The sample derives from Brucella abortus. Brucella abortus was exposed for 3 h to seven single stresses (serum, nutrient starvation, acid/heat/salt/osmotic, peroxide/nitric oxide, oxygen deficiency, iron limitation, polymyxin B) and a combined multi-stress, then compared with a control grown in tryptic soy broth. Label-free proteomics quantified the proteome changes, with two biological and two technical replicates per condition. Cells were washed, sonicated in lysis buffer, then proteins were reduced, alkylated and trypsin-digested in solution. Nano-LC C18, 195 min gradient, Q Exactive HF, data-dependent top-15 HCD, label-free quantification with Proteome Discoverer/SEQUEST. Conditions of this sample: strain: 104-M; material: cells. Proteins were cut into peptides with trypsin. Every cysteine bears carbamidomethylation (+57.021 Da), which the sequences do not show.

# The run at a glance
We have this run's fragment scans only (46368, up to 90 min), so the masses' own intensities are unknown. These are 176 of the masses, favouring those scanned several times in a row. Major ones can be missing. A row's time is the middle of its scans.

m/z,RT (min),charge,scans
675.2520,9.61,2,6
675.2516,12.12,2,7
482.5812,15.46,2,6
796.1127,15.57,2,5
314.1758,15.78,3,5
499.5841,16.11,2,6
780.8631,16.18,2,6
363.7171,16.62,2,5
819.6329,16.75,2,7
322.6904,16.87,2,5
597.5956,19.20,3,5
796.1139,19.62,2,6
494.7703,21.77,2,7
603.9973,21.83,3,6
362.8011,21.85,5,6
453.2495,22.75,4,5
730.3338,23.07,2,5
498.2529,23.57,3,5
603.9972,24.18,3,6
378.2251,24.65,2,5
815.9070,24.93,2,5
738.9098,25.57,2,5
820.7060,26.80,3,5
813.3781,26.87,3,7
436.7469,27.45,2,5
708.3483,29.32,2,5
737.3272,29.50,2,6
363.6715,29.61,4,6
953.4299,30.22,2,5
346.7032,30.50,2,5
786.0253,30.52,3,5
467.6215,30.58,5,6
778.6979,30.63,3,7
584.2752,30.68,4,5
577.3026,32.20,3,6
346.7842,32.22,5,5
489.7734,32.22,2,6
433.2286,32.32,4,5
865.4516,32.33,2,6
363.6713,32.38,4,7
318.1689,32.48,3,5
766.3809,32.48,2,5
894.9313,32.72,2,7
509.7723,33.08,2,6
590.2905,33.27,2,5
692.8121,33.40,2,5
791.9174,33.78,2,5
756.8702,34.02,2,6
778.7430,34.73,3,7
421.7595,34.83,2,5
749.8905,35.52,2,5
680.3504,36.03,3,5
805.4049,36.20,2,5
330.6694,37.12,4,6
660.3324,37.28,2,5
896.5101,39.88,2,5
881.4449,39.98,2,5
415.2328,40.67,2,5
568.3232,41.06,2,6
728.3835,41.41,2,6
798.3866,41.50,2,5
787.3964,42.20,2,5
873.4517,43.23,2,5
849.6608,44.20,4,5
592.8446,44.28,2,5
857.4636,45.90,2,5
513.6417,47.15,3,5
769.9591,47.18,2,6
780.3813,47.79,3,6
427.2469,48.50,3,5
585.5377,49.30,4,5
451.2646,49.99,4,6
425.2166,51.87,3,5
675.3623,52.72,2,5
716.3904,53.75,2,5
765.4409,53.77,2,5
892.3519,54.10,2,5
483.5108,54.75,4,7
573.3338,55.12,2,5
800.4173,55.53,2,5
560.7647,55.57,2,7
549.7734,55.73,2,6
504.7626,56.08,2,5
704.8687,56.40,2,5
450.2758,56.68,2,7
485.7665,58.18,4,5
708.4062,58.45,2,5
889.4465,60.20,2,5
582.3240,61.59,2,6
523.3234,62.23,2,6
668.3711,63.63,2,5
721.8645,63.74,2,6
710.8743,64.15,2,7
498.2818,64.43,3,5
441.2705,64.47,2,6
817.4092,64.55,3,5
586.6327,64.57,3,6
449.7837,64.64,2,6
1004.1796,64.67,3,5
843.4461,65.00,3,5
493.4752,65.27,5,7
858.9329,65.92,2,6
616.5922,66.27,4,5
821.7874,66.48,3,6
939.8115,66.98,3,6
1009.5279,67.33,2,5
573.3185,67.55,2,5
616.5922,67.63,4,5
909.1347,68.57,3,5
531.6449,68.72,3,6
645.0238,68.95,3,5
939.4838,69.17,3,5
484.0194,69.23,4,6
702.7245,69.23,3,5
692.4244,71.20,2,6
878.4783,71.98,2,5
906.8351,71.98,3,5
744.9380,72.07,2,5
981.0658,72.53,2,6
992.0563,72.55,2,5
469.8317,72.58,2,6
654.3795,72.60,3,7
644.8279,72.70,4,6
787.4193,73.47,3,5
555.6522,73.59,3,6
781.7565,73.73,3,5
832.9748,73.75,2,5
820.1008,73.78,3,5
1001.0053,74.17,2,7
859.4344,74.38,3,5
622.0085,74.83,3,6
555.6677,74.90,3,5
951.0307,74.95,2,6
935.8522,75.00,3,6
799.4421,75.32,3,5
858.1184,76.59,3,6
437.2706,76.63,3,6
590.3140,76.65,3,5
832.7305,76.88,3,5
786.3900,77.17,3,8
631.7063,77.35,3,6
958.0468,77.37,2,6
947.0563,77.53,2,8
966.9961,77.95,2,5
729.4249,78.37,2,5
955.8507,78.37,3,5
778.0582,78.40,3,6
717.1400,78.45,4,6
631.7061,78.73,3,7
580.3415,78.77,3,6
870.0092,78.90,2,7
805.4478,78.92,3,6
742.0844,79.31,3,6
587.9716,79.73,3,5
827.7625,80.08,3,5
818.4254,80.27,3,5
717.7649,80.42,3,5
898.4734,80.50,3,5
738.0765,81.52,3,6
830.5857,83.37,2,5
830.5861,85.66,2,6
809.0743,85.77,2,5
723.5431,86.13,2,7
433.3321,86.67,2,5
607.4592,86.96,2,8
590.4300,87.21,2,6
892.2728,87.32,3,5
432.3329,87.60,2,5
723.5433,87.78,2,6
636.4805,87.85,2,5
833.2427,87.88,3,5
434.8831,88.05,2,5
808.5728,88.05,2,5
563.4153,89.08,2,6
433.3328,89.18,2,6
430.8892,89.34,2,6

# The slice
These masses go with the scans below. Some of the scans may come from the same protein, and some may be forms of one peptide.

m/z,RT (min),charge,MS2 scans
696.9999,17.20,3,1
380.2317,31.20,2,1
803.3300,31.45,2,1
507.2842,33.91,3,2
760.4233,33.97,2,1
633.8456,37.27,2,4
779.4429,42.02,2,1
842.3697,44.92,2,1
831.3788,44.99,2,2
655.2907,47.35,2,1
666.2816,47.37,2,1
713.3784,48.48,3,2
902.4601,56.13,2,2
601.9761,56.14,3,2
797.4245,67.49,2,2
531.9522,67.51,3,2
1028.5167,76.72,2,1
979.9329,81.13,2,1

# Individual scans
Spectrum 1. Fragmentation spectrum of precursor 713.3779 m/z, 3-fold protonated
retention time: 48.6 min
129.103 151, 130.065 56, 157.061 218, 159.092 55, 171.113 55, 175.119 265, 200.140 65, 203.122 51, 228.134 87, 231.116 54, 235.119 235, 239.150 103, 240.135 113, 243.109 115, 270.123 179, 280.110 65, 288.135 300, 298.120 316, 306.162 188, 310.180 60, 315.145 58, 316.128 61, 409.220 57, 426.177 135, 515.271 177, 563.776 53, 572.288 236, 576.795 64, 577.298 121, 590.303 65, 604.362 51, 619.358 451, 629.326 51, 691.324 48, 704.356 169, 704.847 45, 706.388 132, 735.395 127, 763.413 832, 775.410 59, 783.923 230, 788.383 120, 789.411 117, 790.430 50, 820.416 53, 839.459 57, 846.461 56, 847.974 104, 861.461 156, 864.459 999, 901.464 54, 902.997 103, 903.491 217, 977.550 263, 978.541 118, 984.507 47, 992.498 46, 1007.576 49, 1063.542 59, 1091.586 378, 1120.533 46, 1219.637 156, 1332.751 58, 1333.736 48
Best match: EWQKPHLQNLTGSPLAYR
Reliability: near certain
Fragment assignments:
129.103 151 "n/a", 130.065 56 "n/a", 157.061 218 "n/a", 159.092 55 "immonium W", 171.113 55 "n/a", 175.119 265 "y_1", 200.140 65 "int NL-CO", 203.122 51 "n/a", 228.134 87 "int NL", 231.116 54 "n/a", 235.119 235 "int PH", 239.150 103 "n/a", 240.135 113 "n/a", 243.109 115 "int QN", 270.123 179 "n/a", 280.110 65 "n/a", 288.135 300 "a_2", 298.120 316 "b_2-H2O", 306.162 188 "n/a", 310.180 60 "y_5(2+)", 315.145 58 "int WQ", 316.128 61 "b_2", 409.220 57 "y_3", 426.177 135 "b_3-H2O", 515.271 177 "b_8-H2O(2+)", 563.776 53 "n/a", 572.288 236 "b_4", 576.795 64 "n/a", 577.298 121 "n/a", 590.303 65 "int PHLQN", 604.362 51 "n/a", 619.358 451 "y_5", 629.326 51 "b_10-NH3(2+)", 691.324 48 "n/a", 704.356 169 "n/a", 704.847 45 "n/a", 706.388 132 "y_6", 735.395 127 "y_13(2+)", 763.413 832 "y_7", 775.410 59 "y_14-NH3(2+)", 783.923 230 "y_14(2+)", 788.383 120 "b_6-H2O", 789.411 117 "n/a", 790.430 50 "n/a", 820.416 53 "n/a", 839.459 57 "y_15-NH3(2+)", 846.461 56 "n/a", 847.974 104 "y_15(2+)", 861.461 156 "n/a", 864.459 999 "y_8", 901.464 54 "b_7-H2O", 902.997 103 "y_16-H2O(2+)", 903.491 217 "y_16-NH3(2+)", 977.550 263 "y_9", 978.541 118 "n/a", 984.507 47 "n/a", 992.498 46 "n/a", 1007.576 49 "n/a", 1063.542 59 "n/a", 1091.586 378 "y_10", 1120.533 46 "n/a", 1219.637 156 "y_11", 1332.751 58 "n/a", 1333.736 48 "n/a"

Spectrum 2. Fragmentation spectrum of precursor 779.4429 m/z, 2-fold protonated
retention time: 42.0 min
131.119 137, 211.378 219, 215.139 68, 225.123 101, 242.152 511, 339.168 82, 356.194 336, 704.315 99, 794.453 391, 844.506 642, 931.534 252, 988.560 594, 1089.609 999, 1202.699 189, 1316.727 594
Best match: LQNLTGSPLAYRPK
Reliability: very likely
Fragment assignments:
131.119 137 "n/a", 211.378 219 "n/a", 215.139 68 "int LT", 225.123 101 "b_2-NH3", 242.152 511 "b_2", 339.168 82 "b_3-NH3", 356.194 336 "b_3", 704.315 99 "n/a", 794.453 391 "n/a", 844.506 642 "y_7", 931.534 252 "y_8", 988.560 594 "y_9", 1089.609 999 "y_10", 1202.699 189 "y_11", 1316.727 594 "y_12"

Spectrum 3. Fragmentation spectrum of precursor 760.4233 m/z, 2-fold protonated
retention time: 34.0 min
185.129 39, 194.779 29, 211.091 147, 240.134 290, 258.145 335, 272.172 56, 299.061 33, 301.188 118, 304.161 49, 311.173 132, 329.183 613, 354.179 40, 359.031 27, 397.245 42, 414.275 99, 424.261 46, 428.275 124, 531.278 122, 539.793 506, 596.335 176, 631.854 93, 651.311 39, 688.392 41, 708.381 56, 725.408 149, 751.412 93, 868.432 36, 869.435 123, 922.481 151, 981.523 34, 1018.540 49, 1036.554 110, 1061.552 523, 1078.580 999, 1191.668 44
Best match: GSIALPGAQPAERPR
Reliability: near certain
Fragment assignments:
185.129 39 "int IA", 194.779 29 "n/a", 211.091 147 "n/a", 240.134 290 "b_3-H2O", 258.145 335 "b_3", 272.172 56 "y_2", 299.061 33 "n/a", 301.188 118 "a_4", 304.161 49 "n/a", 311.173 132 "b_4-H2O", 329.183 613 "b_4", 354.179 40 "int PGAQ", 359.031 27 "n/a", 397.245 42 "n/a", 414.275 99 "n/a", 424.261 46 "b_5-H2O", 428.275 124 "y_3", 531.278 122 "y_10-NH3(2+)", 539.793 506 "y_10(2+)", 596.335 176 "n/a", 631.854 93 "y_12(2+)", 651.311 39 "n/a", 688.392 41 "y_13(2+)", 708.381 56 "y_6-NH3", 725.408 149 "y_6", 751.412 93 "precursor-H2O(2+)", 868.432 36 "n/a", 869.435 123 "n/a", 922.481 151 "n/a", 981.523 34 "y_9", 1018.540 49 "n/a", 1036.554 110 "n/a", 1061.552 523 "y_10-NH3", 1078.580 999 "y_10", 1191.668 44 "y_11"

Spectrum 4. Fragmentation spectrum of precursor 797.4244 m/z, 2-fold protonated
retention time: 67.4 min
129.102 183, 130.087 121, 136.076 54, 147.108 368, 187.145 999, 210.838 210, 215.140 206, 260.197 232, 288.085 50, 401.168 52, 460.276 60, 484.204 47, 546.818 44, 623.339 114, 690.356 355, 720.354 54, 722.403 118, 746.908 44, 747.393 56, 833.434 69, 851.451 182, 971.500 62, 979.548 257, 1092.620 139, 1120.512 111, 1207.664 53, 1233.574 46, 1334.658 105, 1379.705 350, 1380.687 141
Best match: TIGDDIKEVYAELK
Reliability: near certain
Fragment assignments:
129.102 183 "y_1-H2O", 130.087 121 "y_1-NH3", 136.076 54 "immonium Y", 147.108 368 "n/a", 187.145 999 "a_2", 210.838 210 "n/a", 215.140 206 "b_2", 260.197 232 "y_2", 288.085 50 "int GDD", 401.168 52 "int IGDD", 460.276 60 "y_4", 484.204 47 "b_5-H2O", 546.818 44 "y_9(2+)", 623.339 114 "y_5", 690.356 355 "y_12(2+)", 720.354 54 "n/a", 722.403 118 "y_6", 746.908 44 "y_13(2+)", 747.393 56 "n/a", 833.434 69 "y_7-H2O", 851.451 182 "y_7", 971.500 62 "b_9", 979.548 257 "y_8", 1092.620 139 "y_9", 1120.512 111 "n/a", 1207.664 53 "y_10", 1233.574 46 "n/a", 1334.658 105 "b_12", 1379.705 350 "y_12", 1380.687 141 "n/a"

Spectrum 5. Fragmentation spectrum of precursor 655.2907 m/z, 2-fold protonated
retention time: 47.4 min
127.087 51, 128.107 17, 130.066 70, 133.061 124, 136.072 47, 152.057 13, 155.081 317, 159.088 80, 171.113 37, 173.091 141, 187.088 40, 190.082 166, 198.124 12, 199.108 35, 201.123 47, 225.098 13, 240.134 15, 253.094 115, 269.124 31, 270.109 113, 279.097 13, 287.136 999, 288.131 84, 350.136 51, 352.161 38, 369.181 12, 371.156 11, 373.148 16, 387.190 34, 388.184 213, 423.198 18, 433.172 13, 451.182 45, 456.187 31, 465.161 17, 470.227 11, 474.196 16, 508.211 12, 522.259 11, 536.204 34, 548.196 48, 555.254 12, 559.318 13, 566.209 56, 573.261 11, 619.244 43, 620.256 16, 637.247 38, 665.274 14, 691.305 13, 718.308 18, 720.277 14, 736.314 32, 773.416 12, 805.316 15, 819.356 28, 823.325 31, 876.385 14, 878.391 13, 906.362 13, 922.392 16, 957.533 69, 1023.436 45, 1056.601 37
Best match: VTGEYDAWTPGN
Reliability: near certain
Fragment assignments:
127.087 51 "int PG-CO", 128.107 17 "n/a", 130.066 70 "n/a", 133.061 124 "y_1", 136.072 47 "n/a", 152.057 13 "n/a", 155.081 317 "int PG", 159.088 80 "n/a", 171.113 37 "int TP-CO", 173.091 141 "n/a", 187.088 40 "n/a", 190.082 166 "y_2", 198.124 12 "n/a", 199.108 35 "int TP", 201.123 47 "b_2", 225.098 13 "n/a", 240.134 15 "b_3-H2O", 253.094 115 "n/a", 269.124 31 "y_3-H2O", 270.109 113 "y_3-NH3", 279.097 13 "int YD", 287.136 999 "y_3", 288.131 84 "n/a", 350.136 51 "int GEY", 352.161 38 "n/a", 369.181 12 "b_4-H2O", 371.156 11 "y_4-NH3", 373.148 16 "int DAW", 387.190 34 "b_4", 388.184 213 "y_4", 423.198 18 "n/a", 433.172 13 "n/a", 451.182 45 "int TGEY", 456.187 31 "n/a", 465.161 17 "int GEYD", 470.227 11 "n/a", 474.196 16 "int DAWT", 508.211 12 "n/a", 522.259 11 "n/a", 536.204 34 "n/a", 548.196 48 "n/a", 555.254 12 "n/a", 559.318 13 "n/a", 566.209 56 "n/a", 573.261 11 "n/a", 619.244 43 "n/a", 620.256 16 "n/a", 637.247 38 "n/a", 665.274 14 "b_6", 691.305 13 "n/a", 718.308 18 "b_7-H2O", 720.277 14 "n/a", 736.314 32 "b_7", 773.416 12 "n/a", 805.316 15 "n/a", 819.356 28 "n/a", 823.325 31 "n/a", 876.385 14 "n/a", 878.391 13 "n/a", 906.362 13 "y_8-NH3", 922.392 16 "b_8", 957.533 69 "n/a", 1023.436 45 "b_9", 1056.601 37 "n/a"

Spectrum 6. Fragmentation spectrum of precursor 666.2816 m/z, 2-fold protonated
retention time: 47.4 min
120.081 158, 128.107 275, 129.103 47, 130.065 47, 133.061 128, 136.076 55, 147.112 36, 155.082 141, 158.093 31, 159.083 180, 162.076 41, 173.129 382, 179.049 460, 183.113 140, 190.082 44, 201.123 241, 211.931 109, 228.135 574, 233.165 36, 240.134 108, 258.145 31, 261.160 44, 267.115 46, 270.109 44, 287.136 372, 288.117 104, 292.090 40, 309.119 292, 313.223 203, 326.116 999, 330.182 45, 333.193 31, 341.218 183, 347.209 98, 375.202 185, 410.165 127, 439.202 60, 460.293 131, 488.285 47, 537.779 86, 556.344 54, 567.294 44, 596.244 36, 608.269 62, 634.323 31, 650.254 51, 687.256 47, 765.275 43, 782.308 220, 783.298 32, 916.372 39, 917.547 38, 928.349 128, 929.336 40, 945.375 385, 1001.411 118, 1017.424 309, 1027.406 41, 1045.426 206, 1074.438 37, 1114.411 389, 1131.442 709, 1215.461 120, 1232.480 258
Against scan 5, the neutral mass is about 21.98 Da heavier. Shared peaks include scan 5's b_2, y_1, y_2 and y_3. Moved by the same mass: that scan's b_6 to 687.256, b_9 to 1045.426.
Best match: VTGEYDAWTPGN and a sodium ion in place of a proton (+21.982 Da), position not fixed by the fragments
Reliability: very likely
Fragment assignments:
120.081 158 "n/a", 128.107 275 "n/a", 129.103 47 "n/a", 130.065 47 "n/a", 133.061 128 "y_1", 136.076 55 "immonium Y", 147.112 36 "n/a", 155.082 141 "int PG", 158.093 31 "n/a", 159.083 180 "n/a", 162.076 41 "n/a", 173.129 382 "a_2", 179.049 460 "n/a", 183.113 140 "b_2-H2O", 190.082 44 "y_2", 201.123 241 "b_2", 211.931 109 "n/a", 228.135 574 "n/a", 233.165 36 "n/a", 240.134 108 "b_3-H2O", 258.145 31 "b_3", 261.160 44 "n/a", 267.115 46 "n/a", 270.109 44 "y_3-NH3", 287.136 372 "y_3", 288.117 104 "int TGE", 292.090 40 "n/a", 309.119 292 "n/a", 313.223 203 "n/a", 326.116 999 "n/a", 330.182 45 "n/a", 333.193 31 "n/a", 341.218 183 "n/a", 347.209 98 "n/a", 375.202 185 "n/a", 410.165 127 "n/a", 439.202 60 "n/a", 460.293 131 "n/a", 488.285 47 "n/a", 537.779 86 "n/a", 556.344 54 "n/a", 567.294 44 "n/a", 596.244 36 "n/a", 608.269 62 "n/a", 634.323 31 "n/a", 650.254 51 "n/a", 687.256 47 "b_6", 765.275 43 "y_7-NH3", 782.308 220 "y_7", 783.298 32 "n/a", 916.372 39 "n/a", 917.547 38 "n/a", 928.349 128 "y_8-NH3", 929.336 40 "n/a", 945.375 385 "y_8", 1001.411 118 "n/a", 1017.424 309 "a_9", 1027.406 41 "b_9-H2O", 1045.426 206 "b_9", 1074.438 37 "n/a", 1114.411 389 "y_10-NH3", 1131.442 709 "y_10", 1215.461 120 "y_11-NH3", 1232.480 258 "y_11"

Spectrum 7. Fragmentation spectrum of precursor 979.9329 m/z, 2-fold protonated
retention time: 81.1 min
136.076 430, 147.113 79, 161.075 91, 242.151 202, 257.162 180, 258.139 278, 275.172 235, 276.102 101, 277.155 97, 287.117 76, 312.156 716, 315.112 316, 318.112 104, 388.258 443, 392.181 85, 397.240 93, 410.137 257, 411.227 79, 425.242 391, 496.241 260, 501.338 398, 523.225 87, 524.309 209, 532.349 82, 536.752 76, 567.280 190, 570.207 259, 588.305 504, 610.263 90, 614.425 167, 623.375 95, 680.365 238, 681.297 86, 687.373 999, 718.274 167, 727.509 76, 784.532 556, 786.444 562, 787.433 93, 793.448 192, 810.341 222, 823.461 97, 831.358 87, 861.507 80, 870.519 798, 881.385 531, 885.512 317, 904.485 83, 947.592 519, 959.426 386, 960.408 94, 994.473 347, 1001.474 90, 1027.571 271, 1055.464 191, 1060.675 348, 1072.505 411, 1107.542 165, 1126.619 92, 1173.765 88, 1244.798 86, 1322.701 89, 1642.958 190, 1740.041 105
Best match: QEEEAMLQLYMDALGMS
Reliability: very likely
Fragment assignments:
136.076 430 "immonium Y", 147.113 79 "n/a", 161.075 91 "n/a", 242.151 202 "n/a", 257.162 180 "n/a", 258.139 278 "n/a", 275.172 235 "n/a", 276.102 101 "y_3-H2O", 277.155 97 "n/a", 287.117 76 "n/a", 312.156 716 "n/a", 315.112 316 "n/a", 318.112 104 "n/a", 388.258 443 "n/a", 392.181 85 "n/a", 397.240 93 "n/a", 410.137 257 "n/a", 411.227 79 "n/a", 425.242 391 "n/a", 496.241 260 "n/a", 501.338 398 "n/a", 523.225 87 "n/a", 524.309 209 "n/a", 532.349 82 "n/a", 536.752 76 "n/a", 567.280 190 "n/a", 570.207 259 "b_5-NH3", 588.305 504 "n/a", 610.263 90 "n/a", 614.425 167 "n/a", 623.375 95 "n/a", 680.365 238 "n/a", 681.297 86 "n/a", 687.373 999 "n/a", 718.274 167 "b_6", 727.509 76 "n/a", 784.532 556 "n/a", 786.444 562 "n/a", 787.433 93 "n/a", 793.448 192 "n/a", 810.341 222 "n/a", 823.461 97 "n/a", 831.358 87 "b_7", 861.507 80 "n/a", 870.519 798 "n/a", 881.385 531 "n/a", 885.512 317 "n/a", 904.485 83 "n/a", 947.592 519 "n/a", 959.426 386 "b_8", 960.408 94 "n/a", 994.473 347 "n/a", 1001.474 90 "n/a", 1027.571 271 "n/a", 1055.464 191 "b_9-NH3", 1060.675 348 "n/a", 1072.505 411 "b_9", 1107.542 165 "n/a", 1126.619 92 "n/a", 1173.765 88 "n/a", 1244.798 86 "n/a", 1322.701 89 "n/a", 1642.958 190 "n/a", 1740.041 105 "n/a"

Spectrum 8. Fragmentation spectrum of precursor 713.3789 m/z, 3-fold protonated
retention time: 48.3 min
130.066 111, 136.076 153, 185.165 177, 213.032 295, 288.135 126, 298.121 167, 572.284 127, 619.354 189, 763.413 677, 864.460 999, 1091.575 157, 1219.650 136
The same precursor as scan 1 and at about the same time. Shared peaks include scan 1's b_4, y_5, y_7, y_8, y_10 and y_11.
Best match: EWQKPHLQNLTGSPLAYR
Reliability: very likely
Fragment assignments:
130.066 111 "n/a", 136.076 153 "immonium Y", 185.165 177 "n/a", 213.032 295 "n/a", 288.135 126 "a_2", 298.121 167 "b_2-H2O", 572.284 127 "b_4", 619.354 189 "y_5", 763.413 677 "y_7", 864.460 999 "y_8", 1091.575 157 "y_10", 1219.650 136 "y_11"

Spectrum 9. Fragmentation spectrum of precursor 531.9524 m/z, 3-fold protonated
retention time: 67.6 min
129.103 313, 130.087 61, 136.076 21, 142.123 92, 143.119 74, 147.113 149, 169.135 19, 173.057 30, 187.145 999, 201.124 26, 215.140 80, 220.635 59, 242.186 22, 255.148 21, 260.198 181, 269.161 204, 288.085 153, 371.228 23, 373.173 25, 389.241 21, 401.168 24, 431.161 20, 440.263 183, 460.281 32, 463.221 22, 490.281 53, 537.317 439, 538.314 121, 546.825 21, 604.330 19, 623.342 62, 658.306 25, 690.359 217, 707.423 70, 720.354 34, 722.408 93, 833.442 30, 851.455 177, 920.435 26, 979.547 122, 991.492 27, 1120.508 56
Same neutral mass as scan 4, at another charge and at about the same time. The peaks in common include that scan's y_2, y_4, y_5, y_6, y_7, y_8, y_9(2+) and y_12(2+).
Best match: TIGDDIKEVYAELK
Reliability: near certain
Fragment assignments:
129.103 313 "y_1-H2O", 130.087 61 "y_1-NH3", 136.076 21 "immonium Y", 142.123 92 "n/a", 143.119 74 "n/a", 147.113 149 "y_1", 169.135 19 "n/a", 173.057 30 "int GD", 187.145 999 "a_2", 201.124 26 "n/a", 215.140 80 "b_2", 220.635 59 "n/a", 242.186 22 "y_2-H2O", 255.148 21 "n/a", 260.198 181 "y_2", 269.161 204 "n/a", 288.085 153 "int GDD", 371.228 23 "y_3-H2O", 373.173 25 "n/a", 389.241 21 "y_3", 401.168 24 "int IGDD", 431.161 20 "n/a", 440.263 183 "n/a", 460.281 32 "y_4", 463.221 22 "int EVYA", 490.281 53 "y_8(2+)", 537.317 439 "n/a", 538.314 121 "y_9-NH3(2+)", 546.825 21 "y_9(2+)", 604.330 19 "y_10(2+)", 623.342 62 "y_5", 658.306 25 "n/a", 690.359 217 "y_12(2+)", 707.423 70 "n/a", 720.354 34 "n/a", 722.408 93 "y_6", 833.442 30 "y_7-H2O", 851.455 177 "y_7", 920.435 26 "n/a", 979.547 122 "y_8", 991.492 27 "n/a", 1120.508 56 "n/a"

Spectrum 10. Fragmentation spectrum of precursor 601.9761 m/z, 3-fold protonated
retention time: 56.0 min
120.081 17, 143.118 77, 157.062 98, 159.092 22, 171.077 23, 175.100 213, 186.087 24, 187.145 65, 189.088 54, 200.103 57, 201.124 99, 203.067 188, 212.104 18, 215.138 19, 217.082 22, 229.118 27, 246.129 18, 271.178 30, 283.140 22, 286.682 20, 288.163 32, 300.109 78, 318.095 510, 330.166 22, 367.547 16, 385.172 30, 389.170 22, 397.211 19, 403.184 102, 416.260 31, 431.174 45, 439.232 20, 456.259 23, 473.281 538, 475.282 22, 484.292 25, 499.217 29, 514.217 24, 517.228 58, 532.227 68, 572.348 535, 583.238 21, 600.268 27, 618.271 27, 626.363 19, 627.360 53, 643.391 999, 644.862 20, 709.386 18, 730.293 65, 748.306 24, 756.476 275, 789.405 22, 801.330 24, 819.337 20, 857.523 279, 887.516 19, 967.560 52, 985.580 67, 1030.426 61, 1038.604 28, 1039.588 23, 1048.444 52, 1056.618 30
Best match: SDDITSEAQTIAVGQLR
Reliability: near certain
Fragment assignments:
120.081 17 "n/a", 143.118 77 "n/a", 157.062 98 "n/a", 159.092 22 "n/a", 171.077 23 "int TS-H2O", 175.100 213 "n/a", 186.087 24 "int GQ", 187.145 65 "int IT-CO", 189.088 54 "int TS", 200.103 57 "int AQ", 201.124 99 "int DI-CO", 203.067 188 "b_2", 212.104 18 "n/a", 215.138 19 "int IT", 217.082 22 "int SE", 229.118 27 "int DI", 246.129 18 "n/a", 271.178 30 "y_2-NH3", 283.140 22 "n/a", 286.682 20 "y_5(2+)", 288.163 32 "n/a", 300.109 78 "n/a", 318.095 510 "b_3", 330.166 22 "int DIT", 367.547 16 "n/a", 385.172 30 "n/a", 389.170 22 "int TSEA", 397.211 19 "n/a", 403.184 102 "a_4", 416.260 31 "y_3", 431.174 45 "b_4", 439.232 20 "n/a", 456.259 23 "y_4-NH3", 473.281 538 "y_4", 475.282 22 "n/a", 484.292 25 "y_9-H2O(2+)", 499.217 29 "n/a", 514.217 24 "b_5-H2O", 517.228 58 "n/a", 532.227 68 "b_5", 572.348 535 "y_5", 583.238 21 "n/a", 600.268 27 "n/a", 618.271 27 "n/a", 626.363 19 "y_6-NH3", 627.360 53 "n/a", 643.391 999 "y_6", 644.862 20 "n/a", 709.386 18 "n/a", 730.293 65 "b_7-H2O", 748.306 24 "b_7", 756.476 275 "y_7", 789.405 22 "n/a", 801.330 24 "b_8-H2O", 819.337 20 "b_8", 857.523 279 "y_8", 887.516 19 "n/a", 967.560 52 "y_9-H2O", 985.580 67 "y_9", 1030.426 61 "b_10-H2O", 1038.604 28 "y_10-H2O", 1039.588 23 "y_10-NH3", 1048.444 52 "b_10", 1056.618 30 "y_10"

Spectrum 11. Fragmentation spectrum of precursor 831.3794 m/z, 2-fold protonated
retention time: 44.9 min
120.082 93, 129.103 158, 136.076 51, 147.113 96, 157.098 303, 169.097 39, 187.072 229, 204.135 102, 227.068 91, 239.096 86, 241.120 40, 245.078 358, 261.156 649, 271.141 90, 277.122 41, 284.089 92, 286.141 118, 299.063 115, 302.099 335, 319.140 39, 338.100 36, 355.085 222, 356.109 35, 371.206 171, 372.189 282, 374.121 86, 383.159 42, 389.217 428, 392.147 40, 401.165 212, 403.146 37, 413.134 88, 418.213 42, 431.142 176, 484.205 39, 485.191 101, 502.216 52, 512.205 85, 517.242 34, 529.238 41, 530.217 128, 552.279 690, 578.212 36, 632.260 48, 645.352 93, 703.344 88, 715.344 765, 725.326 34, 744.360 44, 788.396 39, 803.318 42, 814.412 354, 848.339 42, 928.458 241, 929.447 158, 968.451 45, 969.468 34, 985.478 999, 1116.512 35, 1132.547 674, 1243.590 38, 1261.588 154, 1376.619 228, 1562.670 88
Best match: VGEDEFGNVYYQGGK
Reliability: near certain
Fragment assignments:
120.082 93 "immonium F", 129.103 158 "a_2", 136.076 51 "immonium Y", 147.113 96 "y_1", 157.098 303 "b_2", 169.097 39 "n/a", 187.072 229 "int GE", 204.135 102 "y_2", 227.068 91 "int ED-H2O", 239.096 86 "n/a", 241.120 40 "n/a", 245.078 358 "int ED", 261.156 649 "y_3", 271.141 90 "int GNV", 277.122 41 "int EF", 284.089 92 "int GED-H2O", 286.141 118 "b_3", 299.063 115 "n/a", 302.099 335 "int GED", 319.140 39 "int FGN", 338.100 36 "n/a", 355.085 222 "n/a", 356.109 35 "int EDE-H2O", 371.206 171 "y_4-H2O", 372.189 282 "y_4-NH3", 374.121 86 "int EDE", 383.159 42 "b_4-H2O", 389.217 428 "y_4", 392.147 40 "int DEF", 401.165 212 "b_4", 403.146 37 "n/a", 413.134 88 "n/a", 418.213 42 "int FGNV", 431.142 176 "int GEDE", 484.205 39 "n/a", 485.191 101 "n/a", 502.216 52 "a_5", 512.205 85 "b_5-H2O", 517.242 34 "n/a", 529.238 41 "n/a", 530.217 128 "b_5", 552.279 690 "y_5", 578.212 36 "n/a", 632.260 48 "n/a", 645.352 93 "n/a", 703.344 88 "n/a", 715.344 765 "y_6", 725.326 34 "n/a", 744.360 44 "n/a", 788.396 39 "n/a", 803.318 42 "n/a", 814.412 354 "y_7", 848.339 42 "b_8", 928.458 241 "y_8", 929.447 158 "n/a", 968.451 45 "y_9-NH3", 969.468 34 "n/a", 985.478 999 "y_9", 1116.512 35 "n/a", 1132.547 674 "y_10", 1243.590 38 "y_11-H2O", 1261.588 154 "y_11", 1376.619 228 "y_12", 1562.670 88 "y_14"

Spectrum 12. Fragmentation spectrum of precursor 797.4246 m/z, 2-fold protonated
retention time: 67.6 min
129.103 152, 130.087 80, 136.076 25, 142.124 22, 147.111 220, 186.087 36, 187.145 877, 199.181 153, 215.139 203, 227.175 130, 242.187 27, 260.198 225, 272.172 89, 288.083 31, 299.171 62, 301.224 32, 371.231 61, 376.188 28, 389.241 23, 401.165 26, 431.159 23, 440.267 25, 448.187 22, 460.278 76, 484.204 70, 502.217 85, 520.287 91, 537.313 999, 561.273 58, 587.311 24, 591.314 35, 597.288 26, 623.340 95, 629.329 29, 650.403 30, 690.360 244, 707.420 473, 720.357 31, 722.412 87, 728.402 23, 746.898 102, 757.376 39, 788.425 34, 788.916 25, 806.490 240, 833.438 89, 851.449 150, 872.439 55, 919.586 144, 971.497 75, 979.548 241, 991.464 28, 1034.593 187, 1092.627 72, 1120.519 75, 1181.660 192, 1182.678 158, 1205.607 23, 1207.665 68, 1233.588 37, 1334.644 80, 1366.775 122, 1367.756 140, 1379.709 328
Same precursor as scan 4 and at about the same time. Shared peaks include that scan's y_6, y_7, y_8, y_9, y_10, y_12, y_12(2+) and y_13(2+).
Best match: TIGDDIKEVYAELK
Reliability: near certain
Fragment assignments:
129.103 152 "y_1-H2O", 130.087 80 "y_1-NH3", 136.076 25 "immonium Y", 142.124 22 "n/a", 147.111 220 "y_1", 186.087 36 "n/a", 187.145 877 "a_2", 199.181 153 "n/a", 215.139 203 "b_2", 227.175 130 "n/a", 242.187 27 "y_2-H2O", 260.198 225 "y_2", 272.172 89 "n/a", 288.083 31 "int GDD", 299.171 62 "n/a", 301.224 32 "n/a", 371.231 61 "y_3-H2O", 376.188 28 "n/a", 389.241 23 "y_3", 401.165 26 "int IGDD", 431.159 23 "n/a", 440.267 25 "n/a", 448.187 22 "n/a", 460.278 76 "y_4", 484.204 70 "b_5-H2O", 502.217 85 "b_5", 520.287 91 "n/a", 537.313 999 "n/a", 561.273 58 "n/a", 587.311 24 "n/a", 591.314 35 "n/a", 597.288 26 "b_6-H2O", 623.340 95 "y_5", 629.329 29 "n/a", 650.403 30 "n/a", 690.360 244 "y_12(2+)", 707.420 473 "n/a", 720.357 31 "n/a", 722.412 87 "y_6", 728.402 23 "n/a", 746.898 102 "y_13(2+)", 757.376 39 "n/a", 788.425 34 "precursor-H2O(2+)", 788.916 25 "precursor-NH3(2+)", 806.490 240 "n/a", 833.438 89 "y_7-H2O", 851.449 150 "y_7", 872.439 55 "b_8", 919.586 144 "n/a", 971.497 75 "b_9", 979.548 241 "y_8", 991.464 28 "n/a", 1034.593 187 "n/a", 1092.627 72 "y_9", 1120.519 75 "n/a", 1181.660 192 "n/a", 1182.678 158 "n/a", 1205.607 23 "b_11", 1207.665 68 "y_10", 1233.588 37 "n/a", 1334.644 80 "b_12", 1366.775 122 "n/a", 1367.756 140 "n/a", 1379.709 328 "y_12"
Probably mixed in: LLGQFDLVGIPPAPR (2+), giving 227.175: b_2, 272.172: y_2, 537.313: y_5, 650.403: y_6, 707.420: y_7, 806.490: y_8

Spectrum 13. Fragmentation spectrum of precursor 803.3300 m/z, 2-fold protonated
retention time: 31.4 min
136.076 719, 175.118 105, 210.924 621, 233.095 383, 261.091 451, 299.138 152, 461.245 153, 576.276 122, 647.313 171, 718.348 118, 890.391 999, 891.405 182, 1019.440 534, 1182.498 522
Best match: EMYYEGDAADTQGR
Reliability: near certain
Fragment assignments:
136.076 719 "immonium Y", 175.118 105 "y_1", 210.924 621 "n/a", 233.095 383 "a_2", 261.091 451 "b_2", 299.138 152 "n/a", 461.245 153 "y_4", 576.276 122 "y_5", 647.313 171 "y_6", 718.348 118 "y_7", 890.391 999 "y_9", 891.405 182 "n/a", 1019.440 534 "y_10", 1182.498 522 "y_11"

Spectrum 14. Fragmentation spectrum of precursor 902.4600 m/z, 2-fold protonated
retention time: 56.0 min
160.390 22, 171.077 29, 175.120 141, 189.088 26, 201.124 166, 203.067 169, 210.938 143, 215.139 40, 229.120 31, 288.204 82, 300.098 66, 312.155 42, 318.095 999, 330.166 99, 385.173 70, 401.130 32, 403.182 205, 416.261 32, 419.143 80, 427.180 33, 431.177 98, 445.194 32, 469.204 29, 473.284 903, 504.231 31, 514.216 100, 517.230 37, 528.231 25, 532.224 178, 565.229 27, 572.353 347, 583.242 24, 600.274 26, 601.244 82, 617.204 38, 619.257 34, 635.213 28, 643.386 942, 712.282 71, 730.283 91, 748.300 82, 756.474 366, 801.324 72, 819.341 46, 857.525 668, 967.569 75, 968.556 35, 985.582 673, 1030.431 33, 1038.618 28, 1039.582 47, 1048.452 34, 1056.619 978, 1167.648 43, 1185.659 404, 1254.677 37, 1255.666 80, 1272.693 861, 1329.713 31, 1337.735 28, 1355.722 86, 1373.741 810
Same neutral mass as scan 10, in a different charge state and at about the same time. The peaks in common include scan 10's y_3, y_4, y_5, y_6, y_7, y_8, y_9 and y_10.
Best match: SDDITSEAQTIAVGQLR
Reliability: near certain
Fragment assignments:
160.390 22 "n/a", 171.077 29 "int TS-H2O", 175.120 141 "y_1", 189.088 26 "int TS", 201.124 166 "int DI-CO", 203.067 169 "b_2", 210.938 143 "n/a", 215.139 40 "int IT", 229.120 31 "int DI", 288.204 82 "y_2", 300.098 66 "n/a", 312.155 42 "int DIT-H2O", 318.095 999 "b_3", 330.166 99 "int DIT", 385.173 70 "n/a", 401.130 32 "n/a", 403.182 205 "a_4", 416.261 32 "y_3", 419.143 80 "n/a", 427.180 33 "n/a", 431.177 98 "b_4", 445.194 32 "int DDIT", 469.204 29 "n/a", 473.284 903 "y_4", 504.231 31 "a_5", 514.216 100 "b_5-H2O", 517.230 37 "n/a", 528.231 25 "n/a", 532.224 178 "b_5", 565.229 27 "n/a", 572.353 347 "y_5", 583.242 24 "n/a", 600.274 26 "n/a", 601.244 82 "b_6-H2O", 617.204 38 "n/a", 619.257 34 "b_6", 635.213 28 "n/a", 643.386 942 "y_6", 712.282 71 "n/a", 730.283 91 "b_7-H2O", 748.300 82 "b_7", 756.474 366 "y_7", 801.324 72 "b_8-H2O", 819.341 46 "b_8", 857.525 668 "y_8", 967.569 75 "y_9-H2O", 968.556 35 "y_9-NH3", 985.582 673 "y_9", 1030.431 33 "b_10-H2O", 1038.618 28 "y_10-H2O", 1039.582 47 "y_10-NH3", 1048.452 34 "b_10", 1056.619 978 "y_10", 1167.648 43 "y_11-H2O", 1185.659 404 "y_11", 1254.677 37 "y_12-H2O", 1255.666 80 "y_12-NH3", 1272.693 861 "y_12", 1329.713 31 "n/a", 1337.735 28 "n/a", 1355.722 86 "y_13-H2O", 1373.741 810 "y_13"

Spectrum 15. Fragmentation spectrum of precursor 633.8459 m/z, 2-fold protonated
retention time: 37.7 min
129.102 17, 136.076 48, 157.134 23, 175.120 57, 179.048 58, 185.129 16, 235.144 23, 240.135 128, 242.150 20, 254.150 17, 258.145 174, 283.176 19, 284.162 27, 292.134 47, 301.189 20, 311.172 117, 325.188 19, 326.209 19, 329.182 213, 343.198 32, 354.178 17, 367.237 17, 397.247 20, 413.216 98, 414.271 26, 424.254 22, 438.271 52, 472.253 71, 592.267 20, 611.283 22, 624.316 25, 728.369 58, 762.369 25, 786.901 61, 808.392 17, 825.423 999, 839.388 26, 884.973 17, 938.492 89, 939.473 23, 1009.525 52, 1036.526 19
Against scan 3, this peptide measures about 253.15 Da lighter. The peaks in common include that scan's b_3 and b_4. Shifted by that mass, divided by the ion's charge: scan 3's y_3 to 175.120 (y_1 here), y_6 to 472.253 (y_4 here), y_9 to 728.369 (y_7 here), y_10 to 825.423 (y_8 here), y_10(2+) to 413.216 (y_8(2+) here).
Best match: GSIALPGAQPAER
Reliability: near certain
Fragment assignments:
129.102 17 "n/a", 136.076 48 "n/a", 157.134 23 "int IA-CO", 175.120 57 "y_1", 179.048 58 "n/a", 185.129 16 "int IA", 235.144 23 "n/a", 240.135 128 "b_3-H2O", 242.150 20 "n/a", 254.150 17 "n/a", 258.145 174 "b_3", 283.176 19 "n/a", 284.162 27 "n/a", 292.134 47 "n/a", 301.189 20 "a_4", 311.172 117 "b_4-H2O", 325.188 19 "n/a", 326.209 19 "n/a", 329.182 213 "b_4", 343.198 32 "n/a", 354.178 17 "int PGAQ", 367.237 17 "n/a", 397.247 20 "n/a", 413.216 98 "y_8(2+)", 414.271 26 "n/a", 424.254 22 "b_5-H2O", 438.271 52 "n/a", 472.253 71 "y_4", 592.267 20 "n/a", 611.283 22 "n/a", 624.316 25 "n/a", 728.369 58 "y_7", 762.369 25 "n/a", 786.901 61 "n/a", 808.392 17 "y_8-NH3", 825.423 999 "y_8", 839.388 26 "n/a", 884.973 17 "n/a", 938.492 89 "n/a", 939.473 23 "n/a", 1009.525 52 "n/a", 1036.526 19 "n/a"

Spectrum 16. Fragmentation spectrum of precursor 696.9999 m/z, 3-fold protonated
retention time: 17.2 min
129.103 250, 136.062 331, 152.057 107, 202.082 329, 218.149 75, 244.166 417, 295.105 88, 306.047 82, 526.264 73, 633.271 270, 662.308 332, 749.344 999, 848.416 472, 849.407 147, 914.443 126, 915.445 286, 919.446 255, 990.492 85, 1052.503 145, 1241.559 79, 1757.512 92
Best match: SNANTDKPAAEAAVSSNQDAK
Reliability: very likely
Fragment assignments:
129.103 250 "y_1-H2O", 136.062 331 "n/a", 152.057 107 "n/a", 202.082 329 "b_2", 218.149 75 "y_2", 244.166 417 "n/a", 295.105 88 "n/a", 306.047 82 "n/a", 526.264 73 "n/a", 633.271 270 "n/a", 662.308 332 "y_6", 749.344 999 "y_7", 848.416 472 "y_8", 849.407 147 "n/a", 914.443 126 "n/a", 915.445 286 "n/a", 919.446 255 "y_9", 990.492 85 "y_10", 1052.503 145 "n/a", 1241.559 79 "b_13", 1757.512 92 "n/a"

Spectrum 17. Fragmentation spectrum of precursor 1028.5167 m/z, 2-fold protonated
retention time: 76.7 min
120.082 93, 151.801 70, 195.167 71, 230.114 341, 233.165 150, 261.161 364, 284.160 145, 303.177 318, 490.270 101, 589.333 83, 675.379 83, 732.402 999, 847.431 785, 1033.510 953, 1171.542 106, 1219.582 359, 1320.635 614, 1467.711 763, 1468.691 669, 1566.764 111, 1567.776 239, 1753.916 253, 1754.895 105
Best match: FLTQVFTWWN[+0.9840]GQTLGTR
Reliability: near certain
Fragment assignments:
120.082 93 "immonium F", 151.801 70 "n/a", 195.167 71 "n/a", 230.114 341 "int TQ", 233.165 150 "a_2", 261.161 364 "b_2", 284.160 145 "n/a", 303.177 318 "n/a", 490.270 101 "b_4", 589.333 83 "b_5", 675.379 83 "y_6", 732.402 999 "y_7", 847.431 785 "y_8", 1033.510 953 "y_9", 1171.542 106 "n/a", 1219.582 359 "y_10", 1320.635 614 "y_11", 1467.711 763 "y_12", 1468.691 669 "n/a", 1566.764 111 "y_13", 1567.776 239 "n/a", 1753.916 253 "n/a", 1754.895 105 "n/a"

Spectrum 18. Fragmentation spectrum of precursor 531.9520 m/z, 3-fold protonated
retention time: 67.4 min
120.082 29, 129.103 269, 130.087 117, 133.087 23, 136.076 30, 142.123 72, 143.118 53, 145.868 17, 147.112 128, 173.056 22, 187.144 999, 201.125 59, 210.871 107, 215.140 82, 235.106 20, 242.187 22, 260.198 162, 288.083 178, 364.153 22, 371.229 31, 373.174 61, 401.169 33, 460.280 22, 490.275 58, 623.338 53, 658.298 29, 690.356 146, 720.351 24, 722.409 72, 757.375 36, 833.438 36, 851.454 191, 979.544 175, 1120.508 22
The same neutral mass as scan 4, at another charge and at about the same time. Recurring here: that scan's b_2, y_2, y_4, y_5, y_6, y_7, y_8 and y_12(2+).
Best match: TIGDDIKEVYAELK
Reliability: near certain
Fragment assignments:
120.082 29 "n/a", 129.103 269 "y_1-H2O", 130.087 117 "y_1-NH3", 133.087 23 "n/a", 136.076 30 "immonium Y", 142.123 72 "n/a", 143.118 53 "n/a", 145.868 17 "n/a", 147.112 128 "y_1", 173.056 22 "int GD", 187.144 999 "a_2", 201.125 59 "n/a", 210.871 107 "n/a", 215.140 82 "b_2", 235.106 20 "int YA", 242.187 22 "y_2-H2O", 260.198 162 "y_2", 288.083 178 "int GDD", 364.153 22 "int YAE", 371.229 31 "y_3-H2O", 373.174 61 "n/a", 401.169 33 "int IGDD", 460.280 22 "y_4", 490.275 58 "y_8(2+)", 623.338 53 "y_5", 658.298 29 "n/a", 690.356 146 "y_12(2+)", 720.351 24 "n/a", 722.409 72 "y_6", 757.375 36 "n/a", 833.438 36 "y_7-H2O", 851.454 191 "y_7", 979.544 175 "y_8", 1120.508 22 "n/a"

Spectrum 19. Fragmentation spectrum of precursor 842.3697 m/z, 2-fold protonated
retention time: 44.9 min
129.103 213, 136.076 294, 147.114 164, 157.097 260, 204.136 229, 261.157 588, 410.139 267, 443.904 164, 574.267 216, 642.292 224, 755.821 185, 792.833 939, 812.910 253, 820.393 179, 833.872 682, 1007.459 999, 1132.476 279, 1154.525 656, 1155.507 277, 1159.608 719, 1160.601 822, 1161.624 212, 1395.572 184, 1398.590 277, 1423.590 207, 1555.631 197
Best match: unassigned

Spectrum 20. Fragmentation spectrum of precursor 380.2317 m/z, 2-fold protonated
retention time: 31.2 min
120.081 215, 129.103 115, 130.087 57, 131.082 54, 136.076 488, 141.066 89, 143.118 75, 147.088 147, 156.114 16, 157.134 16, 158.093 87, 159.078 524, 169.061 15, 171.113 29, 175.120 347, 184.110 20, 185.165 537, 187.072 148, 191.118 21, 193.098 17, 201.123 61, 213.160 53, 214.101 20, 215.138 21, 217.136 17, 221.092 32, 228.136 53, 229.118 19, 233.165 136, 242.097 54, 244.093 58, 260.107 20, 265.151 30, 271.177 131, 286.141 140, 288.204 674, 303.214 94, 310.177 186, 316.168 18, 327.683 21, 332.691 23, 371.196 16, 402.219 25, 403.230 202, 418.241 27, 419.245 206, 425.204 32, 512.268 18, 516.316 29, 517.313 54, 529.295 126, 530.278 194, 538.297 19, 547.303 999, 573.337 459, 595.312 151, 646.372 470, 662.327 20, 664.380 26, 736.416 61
Best match: IVMGALR
Reliability: toss-up
Fragment assignments:
120.081 215 "n/a", 129.103 115 "n/a", 130.087 57 "n/a", 131.082 54 "n/a", 136.076 488 "n/a", 141.066 89 "n/a", 143.118 75 "n/a", 147.088 147 "n/a", 156.114 16 "n/a", 157.134 16 "n/a", 158.093 87 "y_1-NH3", 159.078 524 "n/a", 169.061 15 "n/a", 171.113 29 "n/a", 175.120 347 "y_1", 184.110 20 "n/a", 185.165 537 "a_2", 187.072 148 "n/a", 191.118 21 "n/a", 193.098 17 "n/a", 201.123 61 "n/a", 213.160 53 "b_2", 214.101 20 "n/a", 215.138 21 "n/a", 217.136 17 "n/a", 221.092 32 "n/a", 228.136 53 "n/a", 229.118 19 "n/a", 233.165 136 "n/a", 242.097 54 "n/a", 244.093 58 "n/a", 260.107 20 "int MGA", 265.151 30 "n/a", 271.177 131 "y_2-NH3", 286.141 140 "n/a", 288.204 674 "y_2", 303.214 94 "n/a", 310.177 186 "n/a", 316.168 18 "n/a", 327.683 21 "n/a", 332.691 23 "n/a", 371.196 16 "n/a", 402.219 25 "n/a", 403.230 202 "n/a", 418.241 27 "n/a", 419.245 206 "n/a", 425.204 32 "n/a", 512.268 18 "n/a", 516.316 29 "n/a", 517.313 54 "n/a", 529.295 126 "n/a", 530.278 194 "y_5-NH3", 538.297 19 "n/a", 547.303 999 "y_5", 573.337 459 "n/a", 595.312 151 "n/a", 646.372 470 "y_6", 662.327 20 "n/a", 664.380 26 "n/a", 736.416 61 "n/a"

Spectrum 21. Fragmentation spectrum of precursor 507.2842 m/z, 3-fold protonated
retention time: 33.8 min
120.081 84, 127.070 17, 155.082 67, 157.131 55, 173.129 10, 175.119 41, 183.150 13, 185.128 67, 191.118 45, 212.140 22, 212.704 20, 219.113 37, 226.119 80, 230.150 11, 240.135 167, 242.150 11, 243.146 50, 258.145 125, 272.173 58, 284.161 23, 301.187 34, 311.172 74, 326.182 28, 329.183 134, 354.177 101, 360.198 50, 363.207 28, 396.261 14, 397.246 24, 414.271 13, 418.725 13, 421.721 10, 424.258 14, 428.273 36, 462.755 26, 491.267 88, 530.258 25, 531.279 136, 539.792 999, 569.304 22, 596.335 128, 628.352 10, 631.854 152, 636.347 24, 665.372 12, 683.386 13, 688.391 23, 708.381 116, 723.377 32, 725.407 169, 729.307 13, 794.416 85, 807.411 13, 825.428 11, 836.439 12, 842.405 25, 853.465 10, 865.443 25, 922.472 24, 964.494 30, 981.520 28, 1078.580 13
The same neutral mass as scan 3, at another charge and at about the same time. Shared peaks include that scan's y_2, y_3, y_6, y_9, y_10, y_10(2+), y_12(2+) and y_13(2+).
Best match: GSIALPGAQPAERPR
Reliability: near certain
Fragment assignments:
120.081 84 "n/a", 127.070 17 "n/a", 155.082 67 "int PG", 157.131 55 "n/a", 173.129 10 "n/a", 175.119 41 "y_1", 183.150 13 "n/a", 185.128 67 "int IA", 191.118 45 "n/a", 212.140 22 "n/a", 212.704 20 "n/a", 219.113 37 "n/a", 226.119 80 "int QP", 230.150 11 "a_3", 240.135 167 "b_3-H2O", 242.150 11 "n/a", 243.146 50 "n/a", 258.145 125 "b_3", 272.173 58 "y_2", 284.161 23 "n/a", 301.187 34 "a_4", 311.172 74 "b_4-H2O", 326.182 28 "n/a", 329.183 134 "b_4", 354.177 101 "int PGAQ", 360.198 50 "n/a", 363.207 28 "y_6(2+)", 396.261 14 "n/a", 397.246 24 "n/a", 414.271 13 "n/a", 418.725 13 "y_7-NH3(2+)", 421.721 10 "n/a", 424.258 14 "b_5-H2O", 428.273 36 "y_3", 462.755 26 "y_8(2+)", 491.267 88 "y_9(2+)", 530.258 25 "n/a", 531.279 136 "y_10-NH3(2+)", 539.792 999 "y_10(2+)", 569.304 22 "n/a", 596.335 128 "n/a", 628.352 10 "y_5", 631.854 152 "y_12(2+)", 636.347 24 "n/a", 665.372 12 "n/a", 683.386 13 "n/a", 688.391 23 "y_13(2+)", 708.381 116 "y_6-NH3", 723.377 32 "n/a", 725.407 169 "y_6", 729.307 13 "n/a", 794.416 85 "n/a", 807.411 13 "n/a", 825.428 11 "n/a", 836.439 12 "y_7-NH3", 842.405 25 "n/a", 853.465 10 "y_7", 865.443 25 "n/a", 922.472 24 "n/a", 964.494 30 "y_9-NH3", 981.520 28 "y_9", 1078.580 13 "y_10"

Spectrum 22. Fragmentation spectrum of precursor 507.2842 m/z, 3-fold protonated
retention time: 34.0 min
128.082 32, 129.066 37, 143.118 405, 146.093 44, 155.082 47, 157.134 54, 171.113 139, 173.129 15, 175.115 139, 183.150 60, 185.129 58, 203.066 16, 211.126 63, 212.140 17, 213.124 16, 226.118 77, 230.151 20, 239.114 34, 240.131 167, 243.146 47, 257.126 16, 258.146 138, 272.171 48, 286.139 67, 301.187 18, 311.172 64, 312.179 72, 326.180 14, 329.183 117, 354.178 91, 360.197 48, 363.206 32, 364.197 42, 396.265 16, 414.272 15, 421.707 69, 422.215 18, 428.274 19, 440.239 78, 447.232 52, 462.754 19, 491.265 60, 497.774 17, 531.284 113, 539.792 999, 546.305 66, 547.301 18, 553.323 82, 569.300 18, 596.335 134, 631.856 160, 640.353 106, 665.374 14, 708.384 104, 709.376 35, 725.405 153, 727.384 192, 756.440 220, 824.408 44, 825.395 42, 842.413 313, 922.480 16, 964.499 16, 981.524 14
The same precursor as scan 21 and at about the same time. Recurring here: scan 21's y_3, y_6, y_6(2+), y_8(2+), y_9, y_9(2+), y_10(2+) and y_12(2+).
Best match: GSIALPGAQPAERPR
Reliability: near certain
Fragment assignments:
128.082 32 "n/a", 129.066 37 "int GA", 143.118 405 "n/a", 146.093 44 "n/a", 155.082 47 "int PG", 157.134 54 "int IA-CO", 171.113 139 "n/a", 173.129 15 "n/a", 175.115 139 "y_1", 183.150 60 "n/a", 185.129 58 "int IA", 203.066 16 "n/a", 211.126 63 "n/a", 212.140 17 "n/a", 213.124 16 "n/a", 226.118 77 "int QP", 230.151 20 "a_3", 239.114 34 "n/a", 240.131 167 "b_3-H2O", 243.146 47 "n/a", 257.126 16 "int GAQ", 258.146 138 "b_3", 272.171 48 "y_2", 286.139 67 "n/a", 301.187 18 "a_4", 311.172 64 "b_4-H2O", 312.179 72 "n/a", 326.180 14 "n/a", 329.183 117 "b_4", 354.178 91 "int PGAQ", 360.197 48 "n/a", 363.206 32 "y_6(2+)", 364.197 42 "n/a", 396.265 16 "n/a", 414.272 15 "n/a", 421.707 69 "n/a", 422.215 18 "n/a", 428.274 19 "y_3", 440.239 78 "n/a", 447.232 52 "n/a", 462.754 19 "y_8(2+)", 491.265 60 "y_9(2+)", 497.774 17 "n/a", 531.284 113 "y_10-NH3(2+)", 539.792 999 "y_10(2+)", 546.305 66 "n/a", 547.301 18 "n/a", 553.323 82 "n/a", 569.300 18 "n/a", 596.335 134 "b_7", 631.856 160 "y_12(2+)", 640.353 106 "n/a", 665.374 14 "n/a", 708.384 104 "y_6-NH3", 709.376 35 "n/a", 725.405 153 "y_6", 727.384 192 "n/a", 756.440 220 "n/a", 824.408 44 "n/a", 825.395 42 "n/a", 842.413 313 "n/a", 922.480 16 "n/a", 964.499 16 "y_9-NH3", 981.524 14 "y_9"

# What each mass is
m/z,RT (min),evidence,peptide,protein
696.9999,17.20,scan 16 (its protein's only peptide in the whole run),SNANTDKPAAEAAVSSNQDAK,Hypothetical acid-shock protein (F8WJV3) (rests on one peptide)
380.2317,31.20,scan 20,IVMGALR (only a guess),"Hypothetical membrane protein (Q57FT1), if the peptide is right"
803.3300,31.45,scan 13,EMYYEGDAADTQGR,Hypothetical membrane protein (Q57FT1)
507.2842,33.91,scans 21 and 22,GSIALPGAQPAERPR,NADH:ubiquinone oxidoreductase 17.2 kD subunit (Q2YNP7)
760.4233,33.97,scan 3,GSIALPGAQPAERPR,NADH:ubiquinone oxidoreductase 17.2 kD subunit (Q2YNP7)
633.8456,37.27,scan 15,GSIALPGAQPAER,NADH:ubiquinone oxidoreductase 17.2 kD subunit (Q2YNP7)
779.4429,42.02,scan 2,LQNLTGSPLAYRPK,NADH:ubiquinone oxidoreductase 17.2 kD subunit (Q2YNP7)
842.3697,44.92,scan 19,unassigned,-
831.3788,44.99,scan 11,VGEDEFGNVYYQGGK,NADH:ubiquinone oxidoreductase 17.2 kD subunit (Q2YNP7)
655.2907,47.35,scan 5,VTGEYDAWTPGN,NADH:ubiquinone oxidoreductase 17.2 kD subunit (Q2YNP7)
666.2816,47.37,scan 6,VTGEYDAWTPGN with a sodium ion in place of a proton (+21.982 Da); the site is not settled,NADH:ubiquinone oxidoreductase 17.2 kD subunit (Q2YNP7)
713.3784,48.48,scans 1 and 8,EWQKPHLQNLTGSPLAYR,NADH:ubiquinone oxidoreductase 17.2 kD subunit (Q2YNP7)
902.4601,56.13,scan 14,SDDITSEAQTIAVGQLR,BruAb1_1737
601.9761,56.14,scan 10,SDDITSEAQTIAVGQLR,BruAb1_1737
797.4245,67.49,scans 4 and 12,TIGDDIKEVYAELK,BruAb1_1737
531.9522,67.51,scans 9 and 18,TIGDDIKEVYAELK,BruAb1_1737
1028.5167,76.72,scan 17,FLTQVFTWWN[+0.9840]GQTLGTR,NADH:ubiquinone oxidoreductase 17.2 kD subunit (Q2YNP7)
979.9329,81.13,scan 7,QEEEAMLQLYMDALGMS,BruAb1_1737

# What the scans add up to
- Scans 1, 2, 3, 5, 6, 8, 11, 15, 17, 21 and 22: 7 peptides of NADH:ubiquinone oxidoreductase 17.2 kD subunit (BAB1_0920, Q2YNP7). These scans cover residues 4-20, 30-44 and 90-136 of its 136 residues.
- Scans 4, 7, 9, 10, 12, 14 and 18: 3 peptides of UPF0335 protein BruAb1_1737 (BruAb1_1737, Q57BC9). These scans cover residues 2-18, 33-46 and 70-86 of its 86 residues.